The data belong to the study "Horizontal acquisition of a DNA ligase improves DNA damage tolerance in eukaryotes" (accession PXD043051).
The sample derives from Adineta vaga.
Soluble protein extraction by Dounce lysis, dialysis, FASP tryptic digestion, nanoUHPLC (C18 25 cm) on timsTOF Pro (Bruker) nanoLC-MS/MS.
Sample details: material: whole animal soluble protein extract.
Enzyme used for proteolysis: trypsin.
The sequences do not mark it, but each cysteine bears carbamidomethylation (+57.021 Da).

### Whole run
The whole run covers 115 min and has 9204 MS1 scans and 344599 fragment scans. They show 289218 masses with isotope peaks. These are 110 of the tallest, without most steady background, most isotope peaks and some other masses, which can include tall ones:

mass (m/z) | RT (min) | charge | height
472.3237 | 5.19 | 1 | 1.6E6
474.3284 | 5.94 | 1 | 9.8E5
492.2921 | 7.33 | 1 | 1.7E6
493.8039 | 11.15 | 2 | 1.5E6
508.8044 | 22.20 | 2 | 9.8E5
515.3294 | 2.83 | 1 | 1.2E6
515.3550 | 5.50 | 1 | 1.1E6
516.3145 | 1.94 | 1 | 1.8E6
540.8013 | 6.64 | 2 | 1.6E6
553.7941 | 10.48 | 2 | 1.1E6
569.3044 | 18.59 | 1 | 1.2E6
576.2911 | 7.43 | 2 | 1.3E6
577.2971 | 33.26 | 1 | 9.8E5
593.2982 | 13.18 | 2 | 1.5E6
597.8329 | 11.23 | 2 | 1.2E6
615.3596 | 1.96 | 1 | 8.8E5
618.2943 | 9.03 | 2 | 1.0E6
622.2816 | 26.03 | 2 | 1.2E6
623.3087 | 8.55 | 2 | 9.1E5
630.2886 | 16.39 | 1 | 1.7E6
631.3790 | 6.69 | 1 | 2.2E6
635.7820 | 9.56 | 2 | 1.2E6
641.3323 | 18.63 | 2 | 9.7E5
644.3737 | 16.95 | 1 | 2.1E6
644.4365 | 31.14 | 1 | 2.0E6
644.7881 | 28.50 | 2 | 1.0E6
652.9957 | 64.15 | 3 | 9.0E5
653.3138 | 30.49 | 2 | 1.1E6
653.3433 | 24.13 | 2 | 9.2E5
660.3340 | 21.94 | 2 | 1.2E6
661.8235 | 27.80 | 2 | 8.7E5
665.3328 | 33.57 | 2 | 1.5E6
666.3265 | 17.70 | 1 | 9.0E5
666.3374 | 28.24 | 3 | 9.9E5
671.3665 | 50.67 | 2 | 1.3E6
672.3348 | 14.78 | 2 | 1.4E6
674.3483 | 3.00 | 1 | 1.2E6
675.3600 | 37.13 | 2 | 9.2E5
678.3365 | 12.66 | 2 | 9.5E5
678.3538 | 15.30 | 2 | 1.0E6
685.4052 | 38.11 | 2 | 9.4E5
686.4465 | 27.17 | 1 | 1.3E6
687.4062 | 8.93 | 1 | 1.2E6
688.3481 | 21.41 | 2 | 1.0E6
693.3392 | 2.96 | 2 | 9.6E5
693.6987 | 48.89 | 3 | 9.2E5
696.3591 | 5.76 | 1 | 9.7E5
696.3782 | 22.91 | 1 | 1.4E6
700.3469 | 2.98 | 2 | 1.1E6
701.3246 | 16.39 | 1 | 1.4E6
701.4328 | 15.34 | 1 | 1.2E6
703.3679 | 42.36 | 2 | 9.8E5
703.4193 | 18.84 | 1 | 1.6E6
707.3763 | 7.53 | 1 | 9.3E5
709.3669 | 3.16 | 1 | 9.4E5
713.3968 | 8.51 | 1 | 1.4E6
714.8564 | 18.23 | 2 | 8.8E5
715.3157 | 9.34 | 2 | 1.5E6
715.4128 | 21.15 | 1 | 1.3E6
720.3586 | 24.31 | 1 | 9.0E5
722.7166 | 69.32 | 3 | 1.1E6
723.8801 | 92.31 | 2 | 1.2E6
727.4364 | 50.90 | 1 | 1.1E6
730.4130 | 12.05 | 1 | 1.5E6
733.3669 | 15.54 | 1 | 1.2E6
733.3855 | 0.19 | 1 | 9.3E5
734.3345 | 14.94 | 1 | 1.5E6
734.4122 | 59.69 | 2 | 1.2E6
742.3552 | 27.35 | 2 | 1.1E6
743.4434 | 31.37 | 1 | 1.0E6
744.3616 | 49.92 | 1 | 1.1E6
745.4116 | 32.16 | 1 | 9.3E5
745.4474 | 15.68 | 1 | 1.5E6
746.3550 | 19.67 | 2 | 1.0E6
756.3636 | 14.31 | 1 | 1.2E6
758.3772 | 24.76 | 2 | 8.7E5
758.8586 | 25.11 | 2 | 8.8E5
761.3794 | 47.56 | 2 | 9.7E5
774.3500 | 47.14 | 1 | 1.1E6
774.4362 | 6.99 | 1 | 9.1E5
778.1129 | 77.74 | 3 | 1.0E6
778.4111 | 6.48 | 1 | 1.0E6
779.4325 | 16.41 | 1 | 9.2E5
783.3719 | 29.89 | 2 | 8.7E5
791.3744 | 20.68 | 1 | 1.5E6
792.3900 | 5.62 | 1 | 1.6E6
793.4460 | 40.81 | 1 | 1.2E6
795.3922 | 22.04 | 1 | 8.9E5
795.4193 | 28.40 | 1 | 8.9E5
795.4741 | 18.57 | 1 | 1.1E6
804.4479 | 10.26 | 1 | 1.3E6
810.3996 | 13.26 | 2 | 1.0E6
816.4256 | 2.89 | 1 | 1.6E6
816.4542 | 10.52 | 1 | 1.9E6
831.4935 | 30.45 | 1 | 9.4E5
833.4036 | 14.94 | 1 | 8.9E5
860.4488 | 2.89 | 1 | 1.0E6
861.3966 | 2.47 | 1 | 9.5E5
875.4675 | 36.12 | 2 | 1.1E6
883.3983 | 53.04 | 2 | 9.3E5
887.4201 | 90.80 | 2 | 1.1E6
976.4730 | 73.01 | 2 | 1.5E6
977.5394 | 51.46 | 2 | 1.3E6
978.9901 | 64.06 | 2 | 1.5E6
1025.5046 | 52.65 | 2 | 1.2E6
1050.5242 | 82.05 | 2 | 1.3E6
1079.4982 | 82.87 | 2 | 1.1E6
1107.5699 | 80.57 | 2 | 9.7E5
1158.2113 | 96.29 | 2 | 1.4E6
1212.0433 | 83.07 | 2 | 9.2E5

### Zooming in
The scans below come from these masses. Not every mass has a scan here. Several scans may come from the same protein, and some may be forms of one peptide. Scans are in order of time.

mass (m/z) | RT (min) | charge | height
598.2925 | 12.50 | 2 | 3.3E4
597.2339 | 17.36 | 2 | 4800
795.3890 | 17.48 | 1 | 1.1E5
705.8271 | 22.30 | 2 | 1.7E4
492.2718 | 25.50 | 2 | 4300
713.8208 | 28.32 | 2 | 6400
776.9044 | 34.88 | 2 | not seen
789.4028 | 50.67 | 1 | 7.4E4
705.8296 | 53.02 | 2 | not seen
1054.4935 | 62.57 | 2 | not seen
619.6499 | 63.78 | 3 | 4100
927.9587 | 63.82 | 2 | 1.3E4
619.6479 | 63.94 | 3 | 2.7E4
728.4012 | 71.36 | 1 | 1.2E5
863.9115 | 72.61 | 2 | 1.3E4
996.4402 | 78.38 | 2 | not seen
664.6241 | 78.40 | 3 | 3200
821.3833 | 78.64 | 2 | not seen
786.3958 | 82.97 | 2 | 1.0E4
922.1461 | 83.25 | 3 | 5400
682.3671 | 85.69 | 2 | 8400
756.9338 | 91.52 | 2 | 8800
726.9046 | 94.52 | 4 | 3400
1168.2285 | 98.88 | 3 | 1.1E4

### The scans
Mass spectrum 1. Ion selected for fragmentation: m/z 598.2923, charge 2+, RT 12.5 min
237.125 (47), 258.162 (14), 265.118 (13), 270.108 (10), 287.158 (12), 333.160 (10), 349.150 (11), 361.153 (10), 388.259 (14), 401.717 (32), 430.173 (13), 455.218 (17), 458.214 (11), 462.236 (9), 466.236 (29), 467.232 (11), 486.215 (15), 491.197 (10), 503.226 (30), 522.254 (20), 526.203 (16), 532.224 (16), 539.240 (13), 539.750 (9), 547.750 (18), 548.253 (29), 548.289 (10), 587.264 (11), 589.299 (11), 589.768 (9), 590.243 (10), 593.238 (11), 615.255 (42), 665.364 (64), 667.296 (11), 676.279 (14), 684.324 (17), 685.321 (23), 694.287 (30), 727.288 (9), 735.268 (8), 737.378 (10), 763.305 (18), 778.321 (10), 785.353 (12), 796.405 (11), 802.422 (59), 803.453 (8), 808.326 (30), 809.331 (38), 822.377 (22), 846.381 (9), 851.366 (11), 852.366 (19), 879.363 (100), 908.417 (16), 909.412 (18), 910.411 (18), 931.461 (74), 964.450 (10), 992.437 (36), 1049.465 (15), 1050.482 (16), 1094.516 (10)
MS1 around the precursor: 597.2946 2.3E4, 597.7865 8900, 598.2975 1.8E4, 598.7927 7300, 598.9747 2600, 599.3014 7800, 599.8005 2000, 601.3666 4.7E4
Ions assigned: 879.363 -> b7, 931.461 -> y8, 665.364 -> y6, 802.422 -> y7, 237.125 -> a2, 992.437 -> b8, 401.717 -> y7(2+), 694.287 -> b5, 808.326 -> b6, 466.236 -> y8(2+), 1049.465 -> b9, 388.259 -> y4, 676.279 -> b5-H2O, 265.118 -> b2, 430.173 -> int. YEH, 593.238 -> int. YEHY, 851.366 -> a7, 349.150 -> int. YNA, 1094.516 -> y9, 964.450 -> a8, 589.768 -> p-NH3(2+), 462.236 -> int. YNAI
Matches:
  TYEHYNAIGK (0.99)
From: NADPH--cytochrome P450 reductase (JYZ213_LOCUS12710, A0A814CIM0, Adineta steineri)

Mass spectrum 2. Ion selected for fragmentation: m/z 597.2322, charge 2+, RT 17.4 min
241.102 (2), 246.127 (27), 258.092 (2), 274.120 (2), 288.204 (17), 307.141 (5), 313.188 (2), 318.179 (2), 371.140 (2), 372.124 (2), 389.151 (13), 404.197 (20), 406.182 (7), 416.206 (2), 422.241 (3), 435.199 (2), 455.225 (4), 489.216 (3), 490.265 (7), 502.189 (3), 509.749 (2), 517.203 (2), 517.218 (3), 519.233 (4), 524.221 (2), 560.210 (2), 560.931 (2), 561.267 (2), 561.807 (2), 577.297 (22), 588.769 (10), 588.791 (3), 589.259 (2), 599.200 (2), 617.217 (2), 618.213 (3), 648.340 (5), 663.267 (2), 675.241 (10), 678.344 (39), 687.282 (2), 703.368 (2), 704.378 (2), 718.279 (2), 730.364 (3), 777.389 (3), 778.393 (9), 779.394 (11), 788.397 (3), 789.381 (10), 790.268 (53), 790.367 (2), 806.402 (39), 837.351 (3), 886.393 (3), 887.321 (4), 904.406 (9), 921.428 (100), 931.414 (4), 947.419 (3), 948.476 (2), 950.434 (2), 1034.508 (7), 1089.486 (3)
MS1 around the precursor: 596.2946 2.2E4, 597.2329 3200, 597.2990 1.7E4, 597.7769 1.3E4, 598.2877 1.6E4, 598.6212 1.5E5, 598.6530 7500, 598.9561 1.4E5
Ions assigned: 790.268 -> b6, 404.197 -> y3, 675.241 -> b5, 307.141 -> y2, 887.321 -> b7, 560.210 -> b4
Matches:
  [Acetyl]-MDRDDDPCK (0.55)
From: RRM domain-containing protein (EDS130_LOCUS10240, A0A814AAJ4, Adineta ricciae), if the peptide is right

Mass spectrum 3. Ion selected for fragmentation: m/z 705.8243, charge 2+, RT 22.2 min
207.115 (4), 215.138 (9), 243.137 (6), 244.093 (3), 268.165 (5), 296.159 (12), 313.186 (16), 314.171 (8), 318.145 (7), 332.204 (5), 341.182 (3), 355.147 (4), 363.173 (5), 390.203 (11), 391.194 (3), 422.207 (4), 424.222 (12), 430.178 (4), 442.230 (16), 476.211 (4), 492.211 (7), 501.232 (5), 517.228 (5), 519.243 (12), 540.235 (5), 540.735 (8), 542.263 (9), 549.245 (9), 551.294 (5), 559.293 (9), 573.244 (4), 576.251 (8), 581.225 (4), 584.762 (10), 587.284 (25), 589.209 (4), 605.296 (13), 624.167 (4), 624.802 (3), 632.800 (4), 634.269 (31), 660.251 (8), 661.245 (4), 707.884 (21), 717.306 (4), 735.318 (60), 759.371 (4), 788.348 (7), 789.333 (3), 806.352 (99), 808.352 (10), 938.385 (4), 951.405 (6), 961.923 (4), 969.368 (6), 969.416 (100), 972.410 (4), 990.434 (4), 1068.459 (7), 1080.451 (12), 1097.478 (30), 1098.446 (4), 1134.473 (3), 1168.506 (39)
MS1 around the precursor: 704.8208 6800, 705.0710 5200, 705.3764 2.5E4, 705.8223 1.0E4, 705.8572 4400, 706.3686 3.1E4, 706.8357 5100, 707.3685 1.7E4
Ions assigned: no assignments
Matches: no confident match

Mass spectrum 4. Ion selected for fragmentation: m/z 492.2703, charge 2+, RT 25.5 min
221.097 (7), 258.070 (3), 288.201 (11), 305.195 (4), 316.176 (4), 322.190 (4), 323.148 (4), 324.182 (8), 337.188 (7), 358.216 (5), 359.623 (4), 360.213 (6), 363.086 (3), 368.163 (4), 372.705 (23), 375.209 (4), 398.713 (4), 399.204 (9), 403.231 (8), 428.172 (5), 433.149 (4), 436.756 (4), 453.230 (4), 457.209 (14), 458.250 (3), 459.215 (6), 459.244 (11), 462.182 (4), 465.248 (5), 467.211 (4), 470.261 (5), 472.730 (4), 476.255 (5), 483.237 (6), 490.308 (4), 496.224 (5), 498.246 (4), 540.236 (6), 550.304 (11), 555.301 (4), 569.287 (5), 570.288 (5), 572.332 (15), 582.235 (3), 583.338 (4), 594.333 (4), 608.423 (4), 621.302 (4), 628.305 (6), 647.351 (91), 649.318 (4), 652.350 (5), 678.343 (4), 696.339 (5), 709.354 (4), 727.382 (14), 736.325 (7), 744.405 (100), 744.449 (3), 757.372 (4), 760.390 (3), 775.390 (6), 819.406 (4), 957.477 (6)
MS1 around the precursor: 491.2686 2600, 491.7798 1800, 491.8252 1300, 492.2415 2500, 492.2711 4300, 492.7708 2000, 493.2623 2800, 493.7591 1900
Ions assigned: 744.405 -> y6, 647.351 -> y5, 372.705 -> y6(2+), 727.382 -> y6-NH3, 457.209 -> int. PPFD, 550.304 -> y4, 288.201 -> y2, 324.182 -> y5(2+), 403.231 -> y3, 337.188 -> b3, 696.339 -> b6, 436.756 -> y7(2+)
Matches:
  [Gln->pyro-Glu]-QKPPFDLR (0.99)
From: NADPH--cytochrome P450 reductase (JYZ213_LOCUS12710, A0A814CIM0, Adineta steineri)

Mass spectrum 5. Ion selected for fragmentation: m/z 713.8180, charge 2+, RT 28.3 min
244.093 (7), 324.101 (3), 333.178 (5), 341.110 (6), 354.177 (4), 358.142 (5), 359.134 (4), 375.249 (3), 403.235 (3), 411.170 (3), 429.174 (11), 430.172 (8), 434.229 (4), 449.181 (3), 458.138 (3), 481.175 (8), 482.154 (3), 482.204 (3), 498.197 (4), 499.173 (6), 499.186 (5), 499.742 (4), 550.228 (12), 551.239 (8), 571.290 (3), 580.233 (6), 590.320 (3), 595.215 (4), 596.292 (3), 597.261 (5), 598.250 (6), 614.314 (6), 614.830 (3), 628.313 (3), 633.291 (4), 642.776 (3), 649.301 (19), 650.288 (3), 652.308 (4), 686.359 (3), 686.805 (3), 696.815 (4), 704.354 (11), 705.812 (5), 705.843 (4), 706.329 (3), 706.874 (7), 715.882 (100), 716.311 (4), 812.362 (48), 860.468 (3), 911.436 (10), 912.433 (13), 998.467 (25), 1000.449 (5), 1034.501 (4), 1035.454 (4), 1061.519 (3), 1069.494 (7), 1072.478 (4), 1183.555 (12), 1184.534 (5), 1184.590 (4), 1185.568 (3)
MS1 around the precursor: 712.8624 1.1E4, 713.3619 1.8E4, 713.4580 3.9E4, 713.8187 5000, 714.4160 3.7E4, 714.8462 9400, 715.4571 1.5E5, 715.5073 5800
Ions assigned: 812.362 -> y7, 998.467 -> y9, 649.301 -> y6, 1183.555 -> y11, 550.228 -> y5, 429.174 -> b4, 911.436 -> y8, 1069.494 -> y10, 244.093 -> b2, 598.250 -> b6-NH3, 341.110 -> b3-NH3, 499.173 -> b5-NH3, 358.142 -> b3, 333.178 -> y3, 597.261 -> b6-H2O, 499.742 -> y9(2+), 498.197 -> b5-H2O, 411.170 -> b4-H2O
Matches:
  DQNASVYVCGDAK (0.99)
From: NADPH--cytochrome P450 reductase (JYZ213_LOCUS12710, A0A814CIM0, Adineta steineri)

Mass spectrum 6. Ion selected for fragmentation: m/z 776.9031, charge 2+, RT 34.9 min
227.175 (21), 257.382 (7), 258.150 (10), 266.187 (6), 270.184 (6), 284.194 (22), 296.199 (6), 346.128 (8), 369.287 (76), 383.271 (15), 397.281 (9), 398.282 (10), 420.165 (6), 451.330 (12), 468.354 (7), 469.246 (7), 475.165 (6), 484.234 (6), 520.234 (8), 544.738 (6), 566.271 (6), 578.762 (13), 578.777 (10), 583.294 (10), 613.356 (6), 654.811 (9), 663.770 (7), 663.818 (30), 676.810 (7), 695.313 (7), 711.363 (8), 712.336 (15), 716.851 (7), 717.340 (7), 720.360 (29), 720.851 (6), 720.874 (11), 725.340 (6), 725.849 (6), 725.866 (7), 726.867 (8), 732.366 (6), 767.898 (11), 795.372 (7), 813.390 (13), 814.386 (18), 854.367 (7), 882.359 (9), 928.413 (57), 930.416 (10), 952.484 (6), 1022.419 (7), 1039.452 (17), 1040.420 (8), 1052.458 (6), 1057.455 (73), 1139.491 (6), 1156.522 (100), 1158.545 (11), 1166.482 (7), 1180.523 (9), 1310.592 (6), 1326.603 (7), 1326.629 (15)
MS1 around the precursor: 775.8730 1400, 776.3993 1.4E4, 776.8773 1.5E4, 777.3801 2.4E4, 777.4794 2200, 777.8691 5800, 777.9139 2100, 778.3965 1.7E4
Ions assigned: 1156.522 -> y10, 369.287 -> a4, 1057.455 -> y9, 928.413 -> y8, 663.818 -> y12(2+), 720.360 -> y13(2+), 284.194 -> b3, 227.175 -> b2, 1039.452 -> y9-H2O, 712.336 -> y6, 1326.629 -> y12, 813.390 -> y7, 578.762 -> y10(2+), 767.898 -> p-H2O(2+), 583.294 -> y5, 397.281 -> b4, 654.811 -> y12-H2O(2+), 1040.420 -> y9-NH3, 695.313 -> y6-NH3, 795.372 -> y7-H2O, 475.165 -> int. EDTE, 266.187 -> b3-H2O, 1139.491 -> y10-NH3, 270.184 -> int. GIV, 566.271 -> y5-NH3
Matches:
  LLGIVEDTENGHQK (0.99)
From: S-adenosyl-L-homocysteine hydrolase NAD binding domain-containing protein (EDS130_LOCUS45257, A0A815W1R1, Adineta ricciae)

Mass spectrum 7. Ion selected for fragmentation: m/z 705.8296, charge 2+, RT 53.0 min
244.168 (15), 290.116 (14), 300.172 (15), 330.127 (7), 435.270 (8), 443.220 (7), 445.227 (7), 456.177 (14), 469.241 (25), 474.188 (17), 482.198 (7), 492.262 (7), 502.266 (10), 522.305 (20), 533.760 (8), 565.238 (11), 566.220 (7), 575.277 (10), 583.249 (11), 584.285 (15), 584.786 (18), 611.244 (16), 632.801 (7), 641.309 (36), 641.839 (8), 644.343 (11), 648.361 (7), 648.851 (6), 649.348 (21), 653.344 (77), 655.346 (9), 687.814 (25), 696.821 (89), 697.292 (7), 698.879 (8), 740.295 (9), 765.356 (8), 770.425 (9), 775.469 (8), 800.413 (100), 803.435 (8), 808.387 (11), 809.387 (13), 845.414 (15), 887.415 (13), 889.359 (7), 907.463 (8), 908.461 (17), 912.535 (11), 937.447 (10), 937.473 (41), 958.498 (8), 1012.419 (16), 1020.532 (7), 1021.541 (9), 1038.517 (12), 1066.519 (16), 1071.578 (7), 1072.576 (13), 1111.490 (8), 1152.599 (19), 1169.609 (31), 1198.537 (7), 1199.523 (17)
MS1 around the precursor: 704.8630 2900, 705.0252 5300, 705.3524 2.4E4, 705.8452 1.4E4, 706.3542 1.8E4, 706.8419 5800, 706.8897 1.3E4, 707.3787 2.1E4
Ions assigned: 800.413 -> y6, 696.821 -> p-H2O(2+), 653.344 -> y5, 937.473 -> y7, 641.309 -> y10(2+), 469.241 -> y7(2+), 522.305 -> y4, 584.786 -> y9(2+) iso1, 474.188 -> b4, 1066.519 -> y8, 611.244 -> b5, 584.285 -> y9(2+), 456.177 -> b4-H2O, 583.249 -> a5, 575.277 -> y9-H2O(2+), 740.295 -> b6-H2O, 435.270 -> y3, 533.760 -> y8(2+), 889.359 -> b7, 482.198 -> int. NTEH, 632.801 -> y10-NH3(2+)
Matches:
  ENTEHFMSLFR (0.99)
From: Enoyl-CoA hydratase (EDS130_LOCUS21780, A0A814RQD3, Adineta ricciae)
Probable second peptide in the scan: WLVSCSADMSVR, 2+, precursor 705.83. Ions: 300.172 -> b2, 492.262 -> y4, 765.356 -> y7, 1012.419 -> y9, 1111.490 -> y10

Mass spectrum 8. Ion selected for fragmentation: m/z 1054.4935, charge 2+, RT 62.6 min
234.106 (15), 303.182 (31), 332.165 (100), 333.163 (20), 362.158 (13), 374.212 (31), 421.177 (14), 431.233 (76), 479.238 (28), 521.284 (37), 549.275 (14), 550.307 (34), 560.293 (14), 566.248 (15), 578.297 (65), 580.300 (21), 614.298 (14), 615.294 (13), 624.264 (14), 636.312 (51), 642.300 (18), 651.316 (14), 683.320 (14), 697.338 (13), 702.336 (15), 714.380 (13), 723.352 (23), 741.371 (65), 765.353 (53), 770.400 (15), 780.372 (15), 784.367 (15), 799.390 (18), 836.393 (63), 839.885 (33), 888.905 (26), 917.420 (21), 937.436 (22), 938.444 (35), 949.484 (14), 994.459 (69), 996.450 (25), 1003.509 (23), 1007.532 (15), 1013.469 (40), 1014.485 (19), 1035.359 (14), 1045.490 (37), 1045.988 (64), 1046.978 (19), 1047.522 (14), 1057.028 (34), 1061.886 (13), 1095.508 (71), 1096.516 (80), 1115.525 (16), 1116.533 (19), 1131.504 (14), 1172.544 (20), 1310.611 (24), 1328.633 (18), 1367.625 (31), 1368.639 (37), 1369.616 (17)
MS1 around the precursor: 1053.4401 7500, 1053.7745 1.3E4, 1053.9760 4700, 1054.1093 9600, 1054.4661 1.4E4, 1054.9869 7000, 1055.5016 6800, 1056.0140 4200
Ions assigned: 332.165 -> b3, 1096.516 -> b10-H2O, 431.233 -> b4, 1095.508 -> y10, 994.459 -> y9, 741.371 -> b6, 578.297 -> b5, 1045.988 -> p-NH3(2+), 836.393 -> y7, 765.353 -> y6, 636.312 -> y5, 1013.469 -> b9, 521.284 -> y4, 1368.639 -> y13 iso1, 1045.490 -> p-H2O(2+), 938.444 -> y17(2+), 550.307 -> a5, 303.182 -> y2, 1367.625 -> y13, 374.212 -> y3, 888.905 -> y16(2+), 996.450 -> b9-NH3, 1310.611 -> y12, 723.352 -> b6-H2O, 937.436 -> y8, 780.372 -> b7-H2O, 560.293 -> b5-H2O
Matches:
  TMVVFYGSQTGTAEDFAQR (0.99)
From: NADPH--cytochrome P450 reductase (JYZ213_LOCUS12710, A0A814CIM0, Adineta steineri)

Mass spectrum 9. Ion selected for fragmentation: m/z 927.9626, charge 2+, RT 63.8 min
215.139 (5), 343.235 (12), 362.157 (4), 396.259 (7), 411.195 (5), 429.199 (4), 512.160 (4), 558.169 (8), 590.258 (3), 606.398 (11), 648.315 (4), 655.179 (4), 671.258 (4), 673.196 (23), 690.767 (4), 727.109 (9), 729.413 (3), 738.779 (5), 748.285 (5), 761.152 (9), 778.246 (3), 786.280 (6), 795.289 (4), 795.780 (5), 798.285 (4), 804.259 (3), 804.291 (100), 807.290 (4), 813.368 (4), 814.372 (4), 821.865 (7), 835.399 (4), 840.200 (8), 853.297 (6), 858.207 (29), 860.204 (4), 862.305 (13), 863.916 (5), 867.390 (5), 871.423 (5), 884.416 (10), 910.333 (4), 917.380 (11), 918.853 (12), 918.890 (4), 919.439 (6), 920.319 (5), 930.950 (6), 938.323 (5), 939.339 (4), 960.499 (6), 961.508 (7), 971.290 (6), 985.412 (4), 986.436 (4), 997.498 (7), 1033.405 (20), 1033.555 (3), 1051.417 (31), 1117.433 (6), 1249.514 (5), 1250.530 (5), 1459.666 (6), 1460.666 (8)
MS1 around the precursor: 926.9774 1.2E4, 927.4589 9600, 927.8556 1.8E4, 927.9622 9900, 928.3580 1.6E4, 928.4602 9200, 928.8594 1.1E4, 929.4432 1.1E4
Ions assigned: 343.235 -> y3, 606.398 -> b6, 1460.666 -> y13 iso1, 396.259 -> b4, 919.439 -> p-NH3(2+), 1459.666 -> y13, 863.916 -> y16(2+), 1249.514 -> y11, 835.399 -> y15(2+)
Matches:
  KGPIPLPDDDDSFDPVK (0.90)
From: Complexin (XAT740_LOCUS27842, A0A815CBV6, Adineta ricciae)

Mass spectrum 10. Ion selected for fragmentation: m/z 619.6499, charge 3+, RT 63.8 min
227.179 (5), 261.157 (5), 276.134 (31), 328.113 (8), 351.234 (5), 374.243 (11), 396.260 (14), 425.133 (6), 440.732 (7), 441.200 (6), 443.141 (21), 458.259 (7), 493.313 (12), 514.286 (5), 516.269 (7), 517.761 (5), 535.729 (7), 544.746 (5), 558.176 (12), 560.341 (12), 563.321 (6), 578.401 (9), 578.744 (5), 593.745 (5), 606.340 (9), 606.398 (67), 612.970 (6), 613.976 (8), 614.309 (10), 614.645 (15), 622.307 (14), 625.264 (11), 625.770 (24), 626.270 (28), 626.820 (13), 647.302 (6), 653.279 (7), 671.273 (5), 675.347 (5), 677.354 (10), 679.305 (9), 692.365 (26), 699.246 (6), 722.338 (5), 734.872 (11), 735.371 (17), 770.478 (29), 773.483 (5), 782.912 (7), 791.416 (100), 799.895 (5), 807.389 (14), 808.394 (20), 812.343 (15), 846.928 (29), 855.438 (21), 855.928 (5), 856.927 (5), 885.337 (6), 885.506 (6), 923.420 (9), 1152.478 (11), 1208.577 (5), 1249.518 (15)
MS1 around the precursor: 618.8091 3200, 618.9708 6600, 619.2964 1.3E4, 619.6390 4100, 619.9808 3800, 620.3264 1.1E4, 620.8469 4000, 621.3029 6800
Ions assigned: 606.398 -> b6, 626.270 -> y11(2+) iso2, 692.365 -> y6, 625.770 -> y11(2+) iso1, 443.141 -> int. PDDD, 808.394 -> y7 iso1, 1249.518 -> y11, 807.389 -> y7, 396.260 -> b4, 493.313 -> b5, 625.264 -> y11(2+), 1152.478 -> y10, 578.401 -> a6, 328.113 -> int. PDD, 458.259 -> y4, 653.279 -> int. PLPDDD, 441.200 -> int. LPDD, 612.970 -> p-H2O(3+)
Matches:
  KGPIPLPDDDDSFDPVK via the M+2 peak (0.90)
From: Complexin (XAT740_LOCUS27842, A0A815CBV6, Adineta ricciae)

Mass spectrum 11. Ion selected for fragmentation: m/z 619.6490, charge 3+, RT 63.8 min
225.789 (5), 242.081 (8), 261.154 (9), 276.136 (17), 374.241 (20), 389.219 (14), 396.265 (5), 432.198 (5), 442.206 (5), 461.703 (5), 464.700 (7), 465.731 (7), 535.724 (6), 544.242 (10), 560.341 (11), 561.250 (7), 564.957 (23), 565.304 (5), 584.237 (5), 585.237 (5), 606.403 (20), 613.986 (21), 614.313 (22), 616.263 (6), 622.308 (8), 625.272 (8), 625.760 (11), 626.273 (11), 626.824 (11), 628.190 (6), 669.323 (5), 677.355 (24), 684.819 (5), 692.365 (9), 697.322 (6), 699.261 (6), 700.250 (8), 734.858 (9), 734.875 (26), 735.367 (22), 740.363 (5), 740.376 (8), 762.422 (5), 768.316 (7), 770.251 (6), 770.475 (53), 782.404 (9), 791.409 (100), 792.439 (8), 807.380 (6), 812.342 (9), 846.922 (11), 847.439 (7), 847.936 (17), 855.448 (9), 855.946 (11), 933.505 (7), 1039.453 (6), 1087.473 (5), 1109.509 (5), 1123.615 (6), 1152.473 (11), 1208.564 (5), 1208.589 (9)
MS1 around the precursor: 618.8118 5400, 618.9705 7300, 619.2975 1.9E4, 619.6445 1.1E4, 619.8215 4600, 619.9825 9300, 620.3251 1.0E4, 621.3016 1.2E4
Ions assigned: 606.403 -> b6, 1152.473 -> y10, 692.365 -> y6, 625.272 -> y11(2+), 933.505 -> b9, 807.380 -> y7, 616.263 -> y11-H2O(2+), 396.265 -> b4, 461.703 -> y8(2+)
Matches:
  KGPIPLPDDDDSFDPVK via the M+2 peak (0.75)
From: Complexin (XAT740_LOCUS27842, A0A815CBV6, Adineta ricciae), if the peptide is right

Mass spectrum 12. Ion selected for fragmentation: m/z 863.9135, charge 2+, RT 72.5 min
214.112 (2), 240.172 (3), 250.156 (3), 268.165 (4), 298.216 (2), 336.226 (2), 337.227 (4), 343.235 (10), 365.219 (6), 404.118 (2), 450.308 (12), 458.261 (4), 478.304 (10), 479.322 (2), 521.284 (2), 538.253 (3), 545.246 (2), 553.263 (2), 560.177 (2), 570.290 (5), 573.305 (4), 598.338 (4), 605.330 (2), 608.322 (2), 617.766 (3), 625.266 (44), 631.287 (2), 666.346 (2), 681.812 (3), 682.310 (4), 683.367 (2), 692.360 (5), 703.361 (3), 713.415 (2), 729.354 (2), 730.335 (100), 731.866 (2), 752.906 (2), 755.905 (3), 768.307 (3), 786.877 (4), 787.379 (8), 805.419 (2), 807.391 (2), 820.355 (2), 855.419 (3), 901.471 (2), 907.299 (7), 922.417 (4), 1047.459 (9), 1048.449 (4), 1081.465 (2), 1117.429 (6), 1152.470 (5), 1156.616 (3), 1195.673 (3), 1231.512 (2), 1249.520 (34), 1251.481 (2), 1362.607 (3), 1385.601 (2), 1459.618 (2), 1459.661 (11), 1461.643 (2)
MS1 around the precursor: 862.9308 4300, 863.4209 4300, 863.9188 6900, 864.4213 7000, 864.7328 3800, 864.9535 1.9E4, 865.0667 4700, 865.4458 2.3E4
Relative to scan 9, the neutral mass is about 128.10 Da lighter. The peaks in common include scan 9's y3, y11 and y13. Moved by the same mass: that scan's b4 to 268.165 (b3 here), b6 to 478.304 (b5 here).
Ions assigned: 730.335 -> y13(2+), 625.266 -> y11(2+), 1249.520 -> y11, 450.308 -> a5, 1459.661 -> y13, 343.235 -> y3, 478.304 -> b5, 787.379 -> y14(2+) iso1, 365.219 -> b4, 692.360 -> y6, 1152.470 -> y10, 786.877 -> y14(2+), 268.165 -> b3, 922.417 -> y8, 682.310 -> y12(2+) iso1, 458.261 -> y4, 337.227 -> a4, 681.812 -> y12(2+), 1362.607 -> y12, 538.253 -> int. PLPDD, 250.156 -> b3-H2O, 240.172 -> a3, 1231.512 -> y11-H2O, 605.330 -> y5, 807.391 -> y7
Matches:
  GPIPLPDDDDSFDPVK (0.99)
From: Complexin (XAT740_LOCUS27842, A0A815CBV6, Adineta ricciae)

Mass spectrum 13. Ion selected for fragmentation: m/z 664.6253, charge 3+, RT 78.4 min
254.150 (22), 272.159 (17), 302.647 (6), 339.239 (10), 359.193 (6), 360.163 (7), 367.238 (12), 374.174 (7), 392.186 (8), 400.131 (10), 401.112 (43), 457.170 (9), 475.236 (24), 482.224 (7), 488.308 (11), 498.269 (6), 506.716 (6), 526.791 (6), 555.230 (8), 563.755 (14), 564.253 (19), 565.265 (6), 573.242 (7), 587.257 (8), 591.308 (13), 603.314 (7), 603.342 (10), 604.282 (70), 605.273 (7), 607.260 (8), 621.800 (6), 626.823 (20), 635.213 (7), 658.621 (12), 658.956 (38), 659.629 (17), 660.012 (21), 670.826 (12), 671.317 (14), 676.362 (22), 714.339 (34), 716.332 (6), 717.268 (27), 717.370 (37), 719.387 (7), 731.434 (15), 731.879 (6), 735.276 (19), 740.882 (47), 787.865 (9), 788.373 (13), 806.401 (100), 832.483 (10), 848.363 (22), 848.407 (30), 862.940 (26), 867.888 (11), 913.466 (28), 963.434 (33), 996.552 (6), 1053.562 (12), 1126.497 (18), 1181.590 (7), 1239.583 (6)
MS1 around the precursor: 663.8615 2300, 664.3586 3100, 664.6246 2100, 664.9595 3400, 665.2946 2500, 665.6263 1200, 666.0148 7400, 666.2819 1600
Ions assigned: 604.282 -> y4, 401.112 -> b3-NH3, 658.956 -> p-NH3(3+), 717.370 -> y5, 714.339 -> y11(2+), 963.434 -> y7, 848.407 -> y6, 475.236 -> y3, 848.363 -> b7-H2O, 564.253 -> y8(2+) iso1, 735.276 -> b6-H2O, 1126.497 -> y8, 563.755 -> y8(2+), 788.373 -> y12(2+) iso1, 658.621 -> p-H2O(3+), 670.826 -> y10(2+), 867.888 -> y13(2+), 400.131 -> b3-H2O, 787.865 -> y12(2+), 587.257 -> y4-NH3, 555.230 -> y8-NH3(2+), 392.186 -> int. LYD, 374.174 -> int. MIE, 635.213 -> b5-NH3, 482.224 -> y7(2+), 302.647 -> y4(2+), 1239.583 -> y9, 359.193 -> y5(2+)
Matches:
  QECFSTLYDMIEHYR (0.99)
From: protein-tyrosine-phosphatase (XAT740_LOCUS23775, A0A814WIV8, Adineta ricciae)

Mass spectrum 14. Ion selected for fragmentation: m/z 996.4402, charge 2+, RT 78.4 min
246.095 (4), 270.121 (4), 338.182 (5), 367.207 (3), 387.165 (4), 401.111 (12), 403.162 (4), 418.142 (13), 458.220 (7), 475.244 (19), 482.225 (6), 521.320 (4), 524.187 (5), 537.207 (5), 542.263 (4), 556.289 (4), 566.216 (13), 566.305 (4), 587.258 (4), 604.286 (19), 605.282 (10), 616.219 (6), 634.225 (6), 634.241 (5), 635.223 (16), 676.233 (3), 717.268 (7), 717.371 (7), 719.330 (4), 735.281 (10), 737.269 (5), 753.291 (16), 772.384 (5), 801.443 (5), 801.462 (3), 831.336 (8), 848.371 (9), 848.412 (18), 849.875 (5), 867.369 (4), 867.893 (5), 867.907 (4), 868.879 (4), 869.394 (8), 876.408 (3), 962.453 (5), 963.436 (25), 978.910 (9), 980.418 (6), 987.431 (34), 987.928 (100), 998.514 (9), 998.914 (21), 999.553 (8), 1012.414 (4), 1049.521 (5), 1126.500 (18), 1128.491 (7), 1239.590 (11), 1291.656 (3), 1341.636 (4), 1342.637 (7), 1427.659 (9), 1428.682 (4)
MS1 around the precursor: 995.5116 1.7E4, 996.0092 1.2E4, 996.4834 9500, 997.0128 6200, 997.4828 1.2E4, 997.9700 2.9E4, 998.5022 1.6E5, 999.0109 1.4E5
Same neutral mass as scan 13, at another charge and at about the same time. Recurring here: scan 13's y4, y5, y6, y7, y7(2+), y8, y9 and y13(2+).
Ions assigned: 987.928 -> p-NH3(2+), 987.431 -> p-H2O(2+), 963.436 -> y7, 604.286 -> y4, 475.244 -> y3, 1126.500 -> y8, 848.412 -> y6, 635.223 -> b5-NH3, 753.291 -> b6, 418.142 -> b3, 401.111 -> b3-NH3, 1239.590 -> y9, 735.281 -> b6-H2O, 848.371 -> b7-H2O, 1427.659 -> y11, 458.220 -> y3-NH3, 717.371 -> y5, 482.225 -> y7(2+), 634.225 -> b5-H2O, 338.182 -> y2, 867.893 -> y13(2+), 524.187 -> int. ECFS, 1012.414 -> b8-NH3, 587.258 -> y4-NH3
Matches:
  QECFSTLYDMIEHYR (0.99)
From: protein-tyrosine-phosphatase (XAT740_LOCUS23775, A0A814WIV8, Adineta ricciae)

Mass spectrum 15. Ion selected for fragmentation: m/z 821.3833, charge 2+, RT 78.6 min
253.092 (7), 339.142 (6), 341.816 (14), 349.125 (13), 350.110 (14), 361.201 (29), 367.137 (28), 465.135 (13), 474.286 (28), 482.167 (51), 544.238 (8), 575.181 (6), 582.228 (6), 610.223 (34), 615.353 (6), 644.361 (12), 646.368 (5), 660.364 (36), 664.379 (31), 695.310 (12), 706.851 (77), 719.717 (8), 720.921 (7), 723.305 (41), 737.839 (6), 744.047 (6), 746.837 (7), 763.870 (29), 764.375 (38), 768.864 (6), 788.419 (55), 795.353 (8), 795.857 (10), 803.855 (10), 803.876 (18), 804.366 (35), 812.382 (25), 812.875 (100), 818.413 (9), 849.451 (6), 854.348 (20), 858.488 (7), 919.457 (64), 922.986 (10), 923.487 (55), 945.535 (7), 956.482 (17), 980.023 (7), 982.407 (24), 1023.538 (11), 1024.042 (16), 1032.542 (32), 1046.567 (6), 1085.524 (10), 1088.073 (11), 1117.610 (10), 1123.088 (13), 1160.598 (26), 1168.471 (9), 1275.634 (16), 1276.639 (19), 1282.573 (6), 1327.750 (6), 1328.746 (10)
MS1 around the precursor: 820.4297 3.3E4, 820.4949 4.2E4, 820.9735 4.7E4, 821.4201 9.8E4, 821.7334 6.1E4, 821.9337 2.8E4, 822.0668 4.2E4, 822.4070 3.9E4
Ions assigned: no assignments
Matches: unassigned

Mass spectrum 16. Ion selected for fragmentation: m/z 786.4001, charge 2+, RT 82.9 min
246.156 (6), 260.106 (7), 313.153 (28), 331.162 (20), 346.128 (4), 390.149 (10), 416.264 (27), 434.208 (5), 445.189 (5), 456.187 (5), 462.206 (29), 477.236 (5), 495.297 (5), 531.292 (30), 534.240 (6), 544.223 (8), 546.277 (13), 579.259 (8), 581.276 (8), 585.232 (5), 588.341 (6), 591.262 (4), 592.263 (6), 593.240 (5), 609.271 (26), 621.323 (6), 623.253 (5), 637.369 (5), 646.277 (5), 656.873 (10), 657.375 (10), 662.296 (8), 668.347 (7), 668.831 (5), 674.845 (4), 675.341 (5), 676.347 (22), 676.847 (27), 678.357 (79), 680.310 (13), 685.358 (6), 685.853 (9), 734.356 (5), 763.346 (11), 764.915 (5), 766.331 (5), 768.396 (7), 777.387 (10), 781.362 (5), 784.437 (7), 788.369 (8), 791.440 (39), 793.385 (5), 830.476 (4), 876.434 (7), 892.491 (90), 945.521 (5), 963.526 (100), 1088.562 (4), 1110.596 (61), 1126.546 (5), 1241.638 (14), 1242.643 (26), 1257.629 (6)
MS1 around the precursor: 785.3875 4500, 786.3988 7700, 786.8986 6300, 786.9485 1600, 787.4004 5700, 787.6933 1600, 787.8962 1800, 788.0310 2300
Ions assigned: 963.526 -> y9, 892.491 -> y8, 678.357 -> y6, 1110.596 -> y10, 791.440 -> y7, 531.292 -> y5, 462.206 -> b4, 313.153 -> b3-H2O, 416.264 -> y4, 676.847 -> y12-NH3(2+), 609.271 -> b5, 676.347 -> y12-H2O(2+), 331.162 -> b3, 1241.638 -> y11, 680.310 -> b6, 763.346 -> b7-H2O, 777.387 -> p-H2O(2+), 685.853 -> y12(2+) iso1, 662.296 -> b6-H2O, 581.276 -> a5, 876.434 -> b8-H2O, 260.106 -> int. QM, 246.156 -> y2, 621.323 -> y11(2+), 685.358 -> y12(2+), 477.236 -> int. TLFD, 945.521 -> y9-H2O, 781.362 -> b7, 434.208 -> a4, 591.262 -> b5-H2O
Matches:
  TTQMFATLFDGIAR (0.99)
From: Enoyl-CoA hydratase (EDS130_LOCUS21780, A0A814RQD3, Adineta ricciae)

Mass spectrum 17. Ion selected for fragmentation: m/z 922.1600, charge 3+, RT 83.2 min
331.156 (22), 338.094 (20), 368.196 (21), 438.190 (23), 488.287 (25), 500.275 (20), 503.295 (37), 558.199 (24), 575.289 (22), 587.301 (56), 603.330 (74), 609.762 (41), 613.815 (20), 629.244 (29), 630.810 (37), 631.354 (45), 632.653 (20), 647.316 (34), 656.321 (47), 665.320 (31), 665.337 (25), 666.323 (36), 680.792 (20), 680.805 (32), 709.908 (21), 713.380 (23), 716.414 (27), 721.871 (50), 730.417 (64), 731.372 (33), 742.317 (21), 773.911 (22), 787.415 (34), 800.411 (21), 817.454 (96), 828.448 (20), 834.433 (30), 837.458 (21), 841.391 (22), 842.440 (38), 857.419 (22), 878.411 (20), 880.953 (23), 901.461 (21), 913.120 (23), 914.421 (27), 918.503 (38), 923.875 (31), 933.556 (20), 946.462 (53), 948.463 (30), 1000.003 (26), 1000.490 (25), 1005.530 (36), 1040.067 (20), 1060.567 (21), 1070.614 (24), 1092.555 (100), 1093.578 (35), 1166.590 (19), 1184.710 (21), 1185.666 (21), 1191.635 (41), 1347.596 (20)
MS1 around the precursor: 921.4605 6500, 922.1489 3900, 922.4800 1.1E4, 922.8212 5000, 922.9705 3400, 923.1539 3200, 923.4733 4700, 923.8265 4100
Ions assigned: no assignments
Matches: unassigned

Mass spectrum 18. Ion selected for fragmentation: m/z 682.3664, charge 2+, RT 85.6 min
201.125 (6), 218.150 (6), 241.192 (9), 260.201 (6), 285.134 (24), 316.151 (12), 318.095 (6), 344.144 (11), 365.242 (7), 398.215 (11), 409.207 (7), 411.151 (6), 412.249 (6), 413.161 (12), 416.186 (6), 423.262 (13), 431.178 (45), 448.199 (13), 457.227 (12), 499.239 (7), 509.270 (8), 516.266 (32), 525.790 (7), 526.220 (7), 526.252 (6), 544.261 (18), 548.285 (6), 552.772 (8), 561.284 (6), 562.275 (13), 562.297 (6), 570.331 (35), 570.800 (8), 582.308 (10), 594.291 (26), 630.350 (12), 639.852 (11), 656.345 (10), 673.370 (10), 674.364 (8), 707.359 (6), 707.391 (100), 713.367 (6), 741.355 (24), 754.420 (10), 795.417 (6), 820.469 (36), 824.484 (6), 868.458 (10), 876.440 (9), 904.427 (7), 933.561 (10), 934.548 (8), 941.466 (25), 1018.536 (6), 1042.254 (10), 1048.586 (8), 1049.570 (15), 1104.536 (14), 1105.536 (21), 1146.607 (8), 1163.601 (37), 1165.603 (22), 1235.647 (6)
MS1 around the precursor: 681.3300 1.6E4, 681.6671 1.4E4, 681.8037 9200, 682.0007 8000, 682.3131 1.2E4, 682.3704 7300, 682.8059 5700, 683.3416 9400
Ions assigned: 707.391 -> y5, 431.178 -> b4, 1163.601 -> y9, 820.469 -> y6, 570.331 -> y4, 516.266 -> a5, 941.466 -> b8, 285.134 -> int. HF, 544.261 -> b5, 1104.536 -> b9, 448.199 -> int. HFY, 423.262 -> y3, 457.227 -> int. LDDL, 413.161 -> b4-H2O, 316.151 -> b3, 344.144 -> int. LDD, 582.308 -> y9(2+), 673.370 -> p-H2O(2+), 933.561 -> y7, 552.772 -> b9(2+), 1048.586 -> y8, 561.284 -> int. IHFY, 260.201 -> y2, 526.252 -> b5-H2O, 201.125 -> b2
Matches:
  SLDDLIHFYLK (0.99)
From: protein-tyrosine-phosphatase (XAT740_LOCUS23775, A0A814WIV8, Adineta ricciae)

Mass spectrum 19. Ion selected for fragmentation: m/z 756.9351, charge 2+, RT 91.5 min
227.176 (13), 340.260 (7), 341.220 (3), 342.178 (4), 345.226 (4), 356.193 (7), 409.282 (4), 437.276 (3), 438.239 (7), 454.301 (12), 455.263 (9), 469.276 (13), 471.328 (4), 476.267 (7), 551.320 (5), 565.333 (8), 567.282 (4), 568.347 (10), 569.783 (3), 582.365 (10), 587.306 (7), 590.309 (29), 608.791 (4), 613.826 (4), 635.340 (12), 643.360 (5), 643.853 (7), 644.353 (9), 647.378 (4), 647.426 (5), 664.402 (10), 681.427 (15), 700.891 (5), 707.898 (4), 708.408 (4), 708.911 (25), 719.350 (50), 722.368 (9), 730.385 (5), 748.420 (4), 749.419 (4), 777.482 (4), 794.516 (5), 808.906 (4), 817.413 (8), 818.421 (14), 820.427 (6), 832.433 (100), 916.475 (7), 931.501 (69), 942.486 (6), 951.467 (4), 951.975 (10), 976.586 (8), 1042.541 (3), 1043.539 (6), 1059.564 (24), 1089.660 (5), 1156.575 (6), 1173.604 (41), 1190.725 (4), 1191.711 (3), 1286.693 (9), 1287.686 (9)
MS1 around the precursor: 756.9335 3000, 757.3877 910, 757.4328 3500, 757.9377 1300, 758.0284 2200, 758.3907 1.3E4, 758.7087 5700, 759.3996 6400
Ions assigned: 832.433 -> y7, 931.501 -> y8, 719.350 -> y6, 1173.604 -> y10, 590.309 -> y5, 1059.564 -> y9, 681.427 -> b6, 469.276 -> int. LINQ, 227.176 -> b2, 454.301 -> b4, 635.340 -> y11-NH3(2+), 664.402 -> b6-NH3, 582.365 -> b5, 1287.686 -> y11 iso1, 455.263 -> int. INQV, 644.353 -> y11(2+) iso1, 1286.693 -> y11, 565.333 -> b5-NH3, 643.853 -> y11(2+), 587.306 -> y10(2+), 356.193 -> int. INQ, 476.267 -> y4, 340.260 -> b3, 1156.575 -> y10-NH3, 794.516 -> b7, 345.226 -> y3, 342.178 -> int. NQV, 748.420 -> p-NH3(2+), 777.482 -> b7-NH3, 437.276 -> b4-NH3, 341.220 -> int. LIN, 1042.541 -> y9-NH3
Matches:
  LLINQVLENMGLR (0.99)
From: Enoyl-CoA hydratase (EDS130_LOCUS21780, A0A814RQD3, Adineta ricciae)

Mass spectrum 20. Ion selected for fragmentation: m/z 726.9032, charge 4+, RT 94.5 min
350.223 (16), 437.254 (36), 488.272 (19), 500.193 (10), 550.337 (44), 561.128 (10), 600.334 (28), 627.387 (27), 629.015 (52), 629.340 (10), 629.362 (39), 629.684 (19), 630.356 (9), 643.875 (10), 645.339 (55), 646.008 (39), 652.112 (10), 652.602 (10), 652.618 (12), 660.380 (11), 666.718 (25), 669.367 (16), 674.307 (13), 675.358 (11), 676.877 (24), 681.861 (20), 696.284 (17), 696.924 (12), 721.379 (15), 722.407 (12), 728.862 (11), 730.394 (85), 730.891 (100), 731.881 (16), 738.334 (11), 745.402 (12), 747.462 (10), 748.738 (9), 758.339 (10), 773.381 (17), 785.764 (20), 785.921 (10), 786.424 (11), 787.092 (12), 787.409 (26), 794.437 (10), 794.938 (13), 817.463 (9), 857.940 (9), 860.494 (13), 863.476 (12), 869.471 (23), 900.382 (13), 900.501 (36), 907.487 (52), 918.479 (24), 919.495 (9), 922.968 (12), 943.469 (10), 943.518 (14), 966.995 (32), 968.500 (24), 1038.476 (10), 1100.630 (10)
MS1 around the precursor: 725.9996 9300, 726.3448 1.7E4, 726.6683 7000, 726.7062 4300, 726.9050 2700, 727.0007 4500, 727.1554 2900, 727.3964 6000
Ions assigned: 730.891 -> y12(2+) iso1, 730.394 -> y12(2+), 907.487 -> b8, 629.015 -> y16(3+), 550.337 -> b5, 437.254 -> b4, 900.501 -> y7, 627.387 -> y5, 787.409 -> y6, 666.718 -> y17(3+), 676.877 -> y23(4+), 681.861 -> y11(2+), 785.764 -> y20(3+), 721.379 -> y12-H2O(2+), 794.938 -> y13(2+) iso1, 722.407 -> p-H2O(4+), 786.424 -> y13-NH3(2+) iso1, 785.921 -> y13-NH3(2+), 794.437 -> y13(2+), 652.112 -> y22(4+)
Matches:
  SIVHILEDLPSLKPPLDHLCELLPR (0.90)
From: a variant or close relative of NADPH--cytochrome P450 reductase (JYZ213_LOCUS12710, A0A814CIM0, Adineta steineri)

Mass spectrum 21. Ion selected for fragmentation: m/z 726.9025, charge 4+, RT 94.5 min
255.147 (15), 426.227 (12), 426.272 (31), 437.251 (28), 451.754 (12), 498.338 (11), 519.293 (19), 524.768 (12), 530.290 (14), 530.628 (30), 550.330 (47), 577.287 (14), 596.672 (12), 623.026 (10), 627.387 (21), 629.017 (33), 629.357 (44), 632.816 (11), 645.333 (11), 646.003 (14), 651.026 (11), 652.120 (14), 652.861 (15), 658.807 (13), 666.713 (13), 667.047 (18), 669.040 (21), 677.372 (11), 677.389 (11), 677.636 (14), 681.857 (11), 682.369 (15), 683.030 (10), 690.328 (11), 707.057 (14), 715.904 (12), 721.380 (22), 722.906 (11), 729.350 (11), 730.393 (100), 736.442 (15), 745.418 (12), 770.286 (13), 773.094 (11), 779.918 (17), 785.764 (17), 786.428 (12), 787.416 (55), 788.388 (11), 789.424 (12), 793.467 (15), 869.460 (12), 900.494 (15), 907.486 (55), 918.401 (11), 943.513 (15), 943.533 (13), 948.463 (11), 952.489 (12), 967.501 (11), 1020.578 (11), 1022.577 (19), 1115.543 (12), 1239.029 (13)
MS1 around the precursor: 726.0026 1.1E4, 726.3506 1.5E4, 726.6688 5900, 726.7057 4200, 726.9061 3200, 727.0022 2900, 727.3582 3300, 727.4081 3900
The same precursor as scan 20 and at about the same time. Recurring here: that scan's y5, y6, y7, y11(2+), y12(2+), y16(3+), y17(3+) and y20(3+).
Ions assigned: 730.393 -> y12(2+), 907.486 -> b8, 787.416 -> y6, 550.330 -> b5, 629.357 -> y16(3+) iso1, 629.017 -> y16(3+), 426.272 -> int. PSLK, 437.251 -> b4, 721.380 -> y12-H2O(2+), 627.387 -> y5, 669.040 -> b18(3+), 667.047 -> y17(3+) iso1, 785.764 -> y20(3+), 255.147 -> y2-NH3, 900.494 -> y7, 666.713 -> y17(3+), 596.672 -> y15(3+), 498.338 -> y4, 1020.578 -> b9, 681.857 -> y11(2+)
Matches:
  SIVHILEDLPSLKPPLDHLCELLPR (0.90)
From: a variant or close relative of NADPH--cytochrome P450 reductase (JYZ213_LOCUS12710, A0A814CIM0, Adineta steineri)

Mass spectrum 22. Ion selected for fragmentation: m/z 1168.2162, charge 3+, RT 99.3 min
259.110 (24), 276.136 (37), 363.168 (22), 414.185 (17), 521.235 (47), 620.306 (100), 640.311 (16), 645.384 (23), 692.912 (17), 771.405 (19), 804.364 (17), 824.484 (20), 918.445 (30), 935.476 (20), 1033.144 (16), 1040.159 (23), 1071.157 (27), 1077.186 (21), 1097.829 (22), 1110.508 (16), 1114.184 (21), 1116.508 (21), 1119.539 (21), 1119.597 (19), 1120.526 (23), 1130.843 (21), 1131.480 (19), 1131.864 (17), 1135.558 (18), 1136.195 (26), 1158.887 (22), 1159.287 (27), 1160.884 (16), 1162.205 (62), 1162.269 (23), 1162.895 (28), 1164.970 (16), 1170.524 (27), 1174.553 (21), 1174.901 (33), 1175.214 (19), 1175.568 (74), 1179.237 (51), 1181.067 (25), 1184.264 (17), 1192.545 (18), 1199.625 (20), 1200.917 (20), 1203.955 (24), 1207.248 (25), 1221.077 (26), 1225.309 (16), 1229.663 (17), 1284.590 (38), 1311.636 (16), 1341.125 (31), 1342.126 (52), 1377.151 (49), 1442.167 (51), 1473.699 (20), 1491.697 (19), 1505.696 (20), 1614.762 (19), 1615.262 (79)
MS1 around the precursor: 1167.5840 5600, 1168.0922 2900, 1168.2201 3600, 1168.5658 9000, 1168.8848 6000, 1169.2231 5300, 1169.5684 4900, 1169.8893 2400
Ions assigned: no assignments
Matches: no confident match

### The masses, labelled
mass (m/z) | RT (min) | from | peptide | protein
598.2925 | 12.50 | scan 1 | TYEHYNAIGK | NADPH--cytochrome P450 reductase (A0A814CIM0)
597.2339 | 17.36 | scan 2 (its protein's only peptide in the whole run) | [Acetyl]-MDRDDDPCK (uncertain) | RRM domain-containing protein (A0A814AAJ4), if the peptide is right (rests on one peptide)
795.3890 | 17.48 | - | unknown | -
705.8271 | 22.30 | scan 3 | unknown | -
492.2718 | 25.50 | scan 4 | [Gln->pyro-Glu]-QKPPFDLR | NADPH--cytochrome P450 reductase (A0A814CIM0)
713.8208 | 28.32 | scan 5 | DQNASVYVCGDAK | NADPH--cytochrome P450 reductase (A0A814CIM0)
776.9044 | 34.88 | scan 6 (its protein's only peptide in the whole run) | LLGIVEDTENGHQK | S-adenosyl-L-homocysteine hydrolase NAD binding domain-containing protein (A0A815W1R1) (rests on one peptide)
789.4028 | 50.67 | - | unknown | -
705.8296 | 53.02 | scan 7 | ENTEHFMSLFR | Enoyl-CoA hydratase (A0A814RQD3)
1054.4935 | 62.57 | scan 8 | TMVVFYGSQTGTAEDFAQR | NADPH--cytochrome P450 reductase (A0A814CIM0)
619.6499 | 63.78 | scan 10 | KGPIPLPDDDDSFDPVK via the M+2 peak | Complexin (A0A815CBV6)
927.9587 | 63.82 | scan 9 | KGPIPLPDDDDSFDPVK | Complexin (A0A815CBV6)
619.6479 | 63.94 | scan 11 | KGPIPLPDDDDSFDPVK via the M+2 peak (uncertain) | Complexin (A0A815CBV6), if the peptide is right
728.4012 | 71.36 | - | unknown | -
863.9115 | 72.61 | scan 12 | GPIPLPDDDDSFDPVK | Complexin (A0A815CBV6)
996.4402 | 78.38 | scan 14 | QECFSTLYDMIEHYR | protein-tyrosine-phosphatase (A0A814WIV8)
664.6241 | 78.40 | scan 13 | QECFSTLYDMIEHYR | protein-tyrosine-phosphatase (A0A814WIV8)
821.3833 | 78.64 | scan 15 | unknown | -
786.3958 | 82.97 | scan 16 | TTQMFATLFDGIAR | Enoyl-CoA hydratase (A0A814RQD3)
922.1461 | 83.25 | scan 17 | unknown | -
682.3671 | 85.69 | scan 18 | SLDDLIHFYLK | protein-tyrosine-phosphatase (A0A814WIV8)
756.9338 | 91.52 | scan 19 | LLINQVLENMGLR | Enoyl-CoA hydratase (A0A814RQD3)
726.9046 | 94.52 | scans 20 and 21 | SIVHILEDLPSLKPPLDHLCELLPR | a variant or close relative of NADPH--cytochrome P450 reductase (A0A814CIM0)
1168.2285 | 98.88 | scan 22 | unknown | -

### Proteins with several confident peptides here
- Scans 1, 4, 5, 8, 20 and 21: 5 peptides of NADPH--cytochrome P450 reductase (JYZ213_LOCUS12710, A0A814CIM0, Adineta steineri) or of its close relatives.
- Scans 7, 16 and 19: 3 peptides of Enoyl-CoA hydratase (EDS130_LOCUS21780, A0A814RQD3, Adineta ricciae). These scans cover residues 113-123 and 237-263 of its 301 residues.
- Scans 9, 10 and 12: 2 peptides of Complexin (XAT740_LOCUS27842, A0A815CBV6, Adineta ricciae). These scans cover residues 110-126 of its 146 residues. Scan 11 may belong here too.
- Scans 13, 14 and 18: 2 peptides of protein-tyrosine-phosphatase (XAT740_LOCUS23775, A0A814WIV8, Adineta ricciae). These scans cover residues 540-554 and 657-667 of its 1040 residues.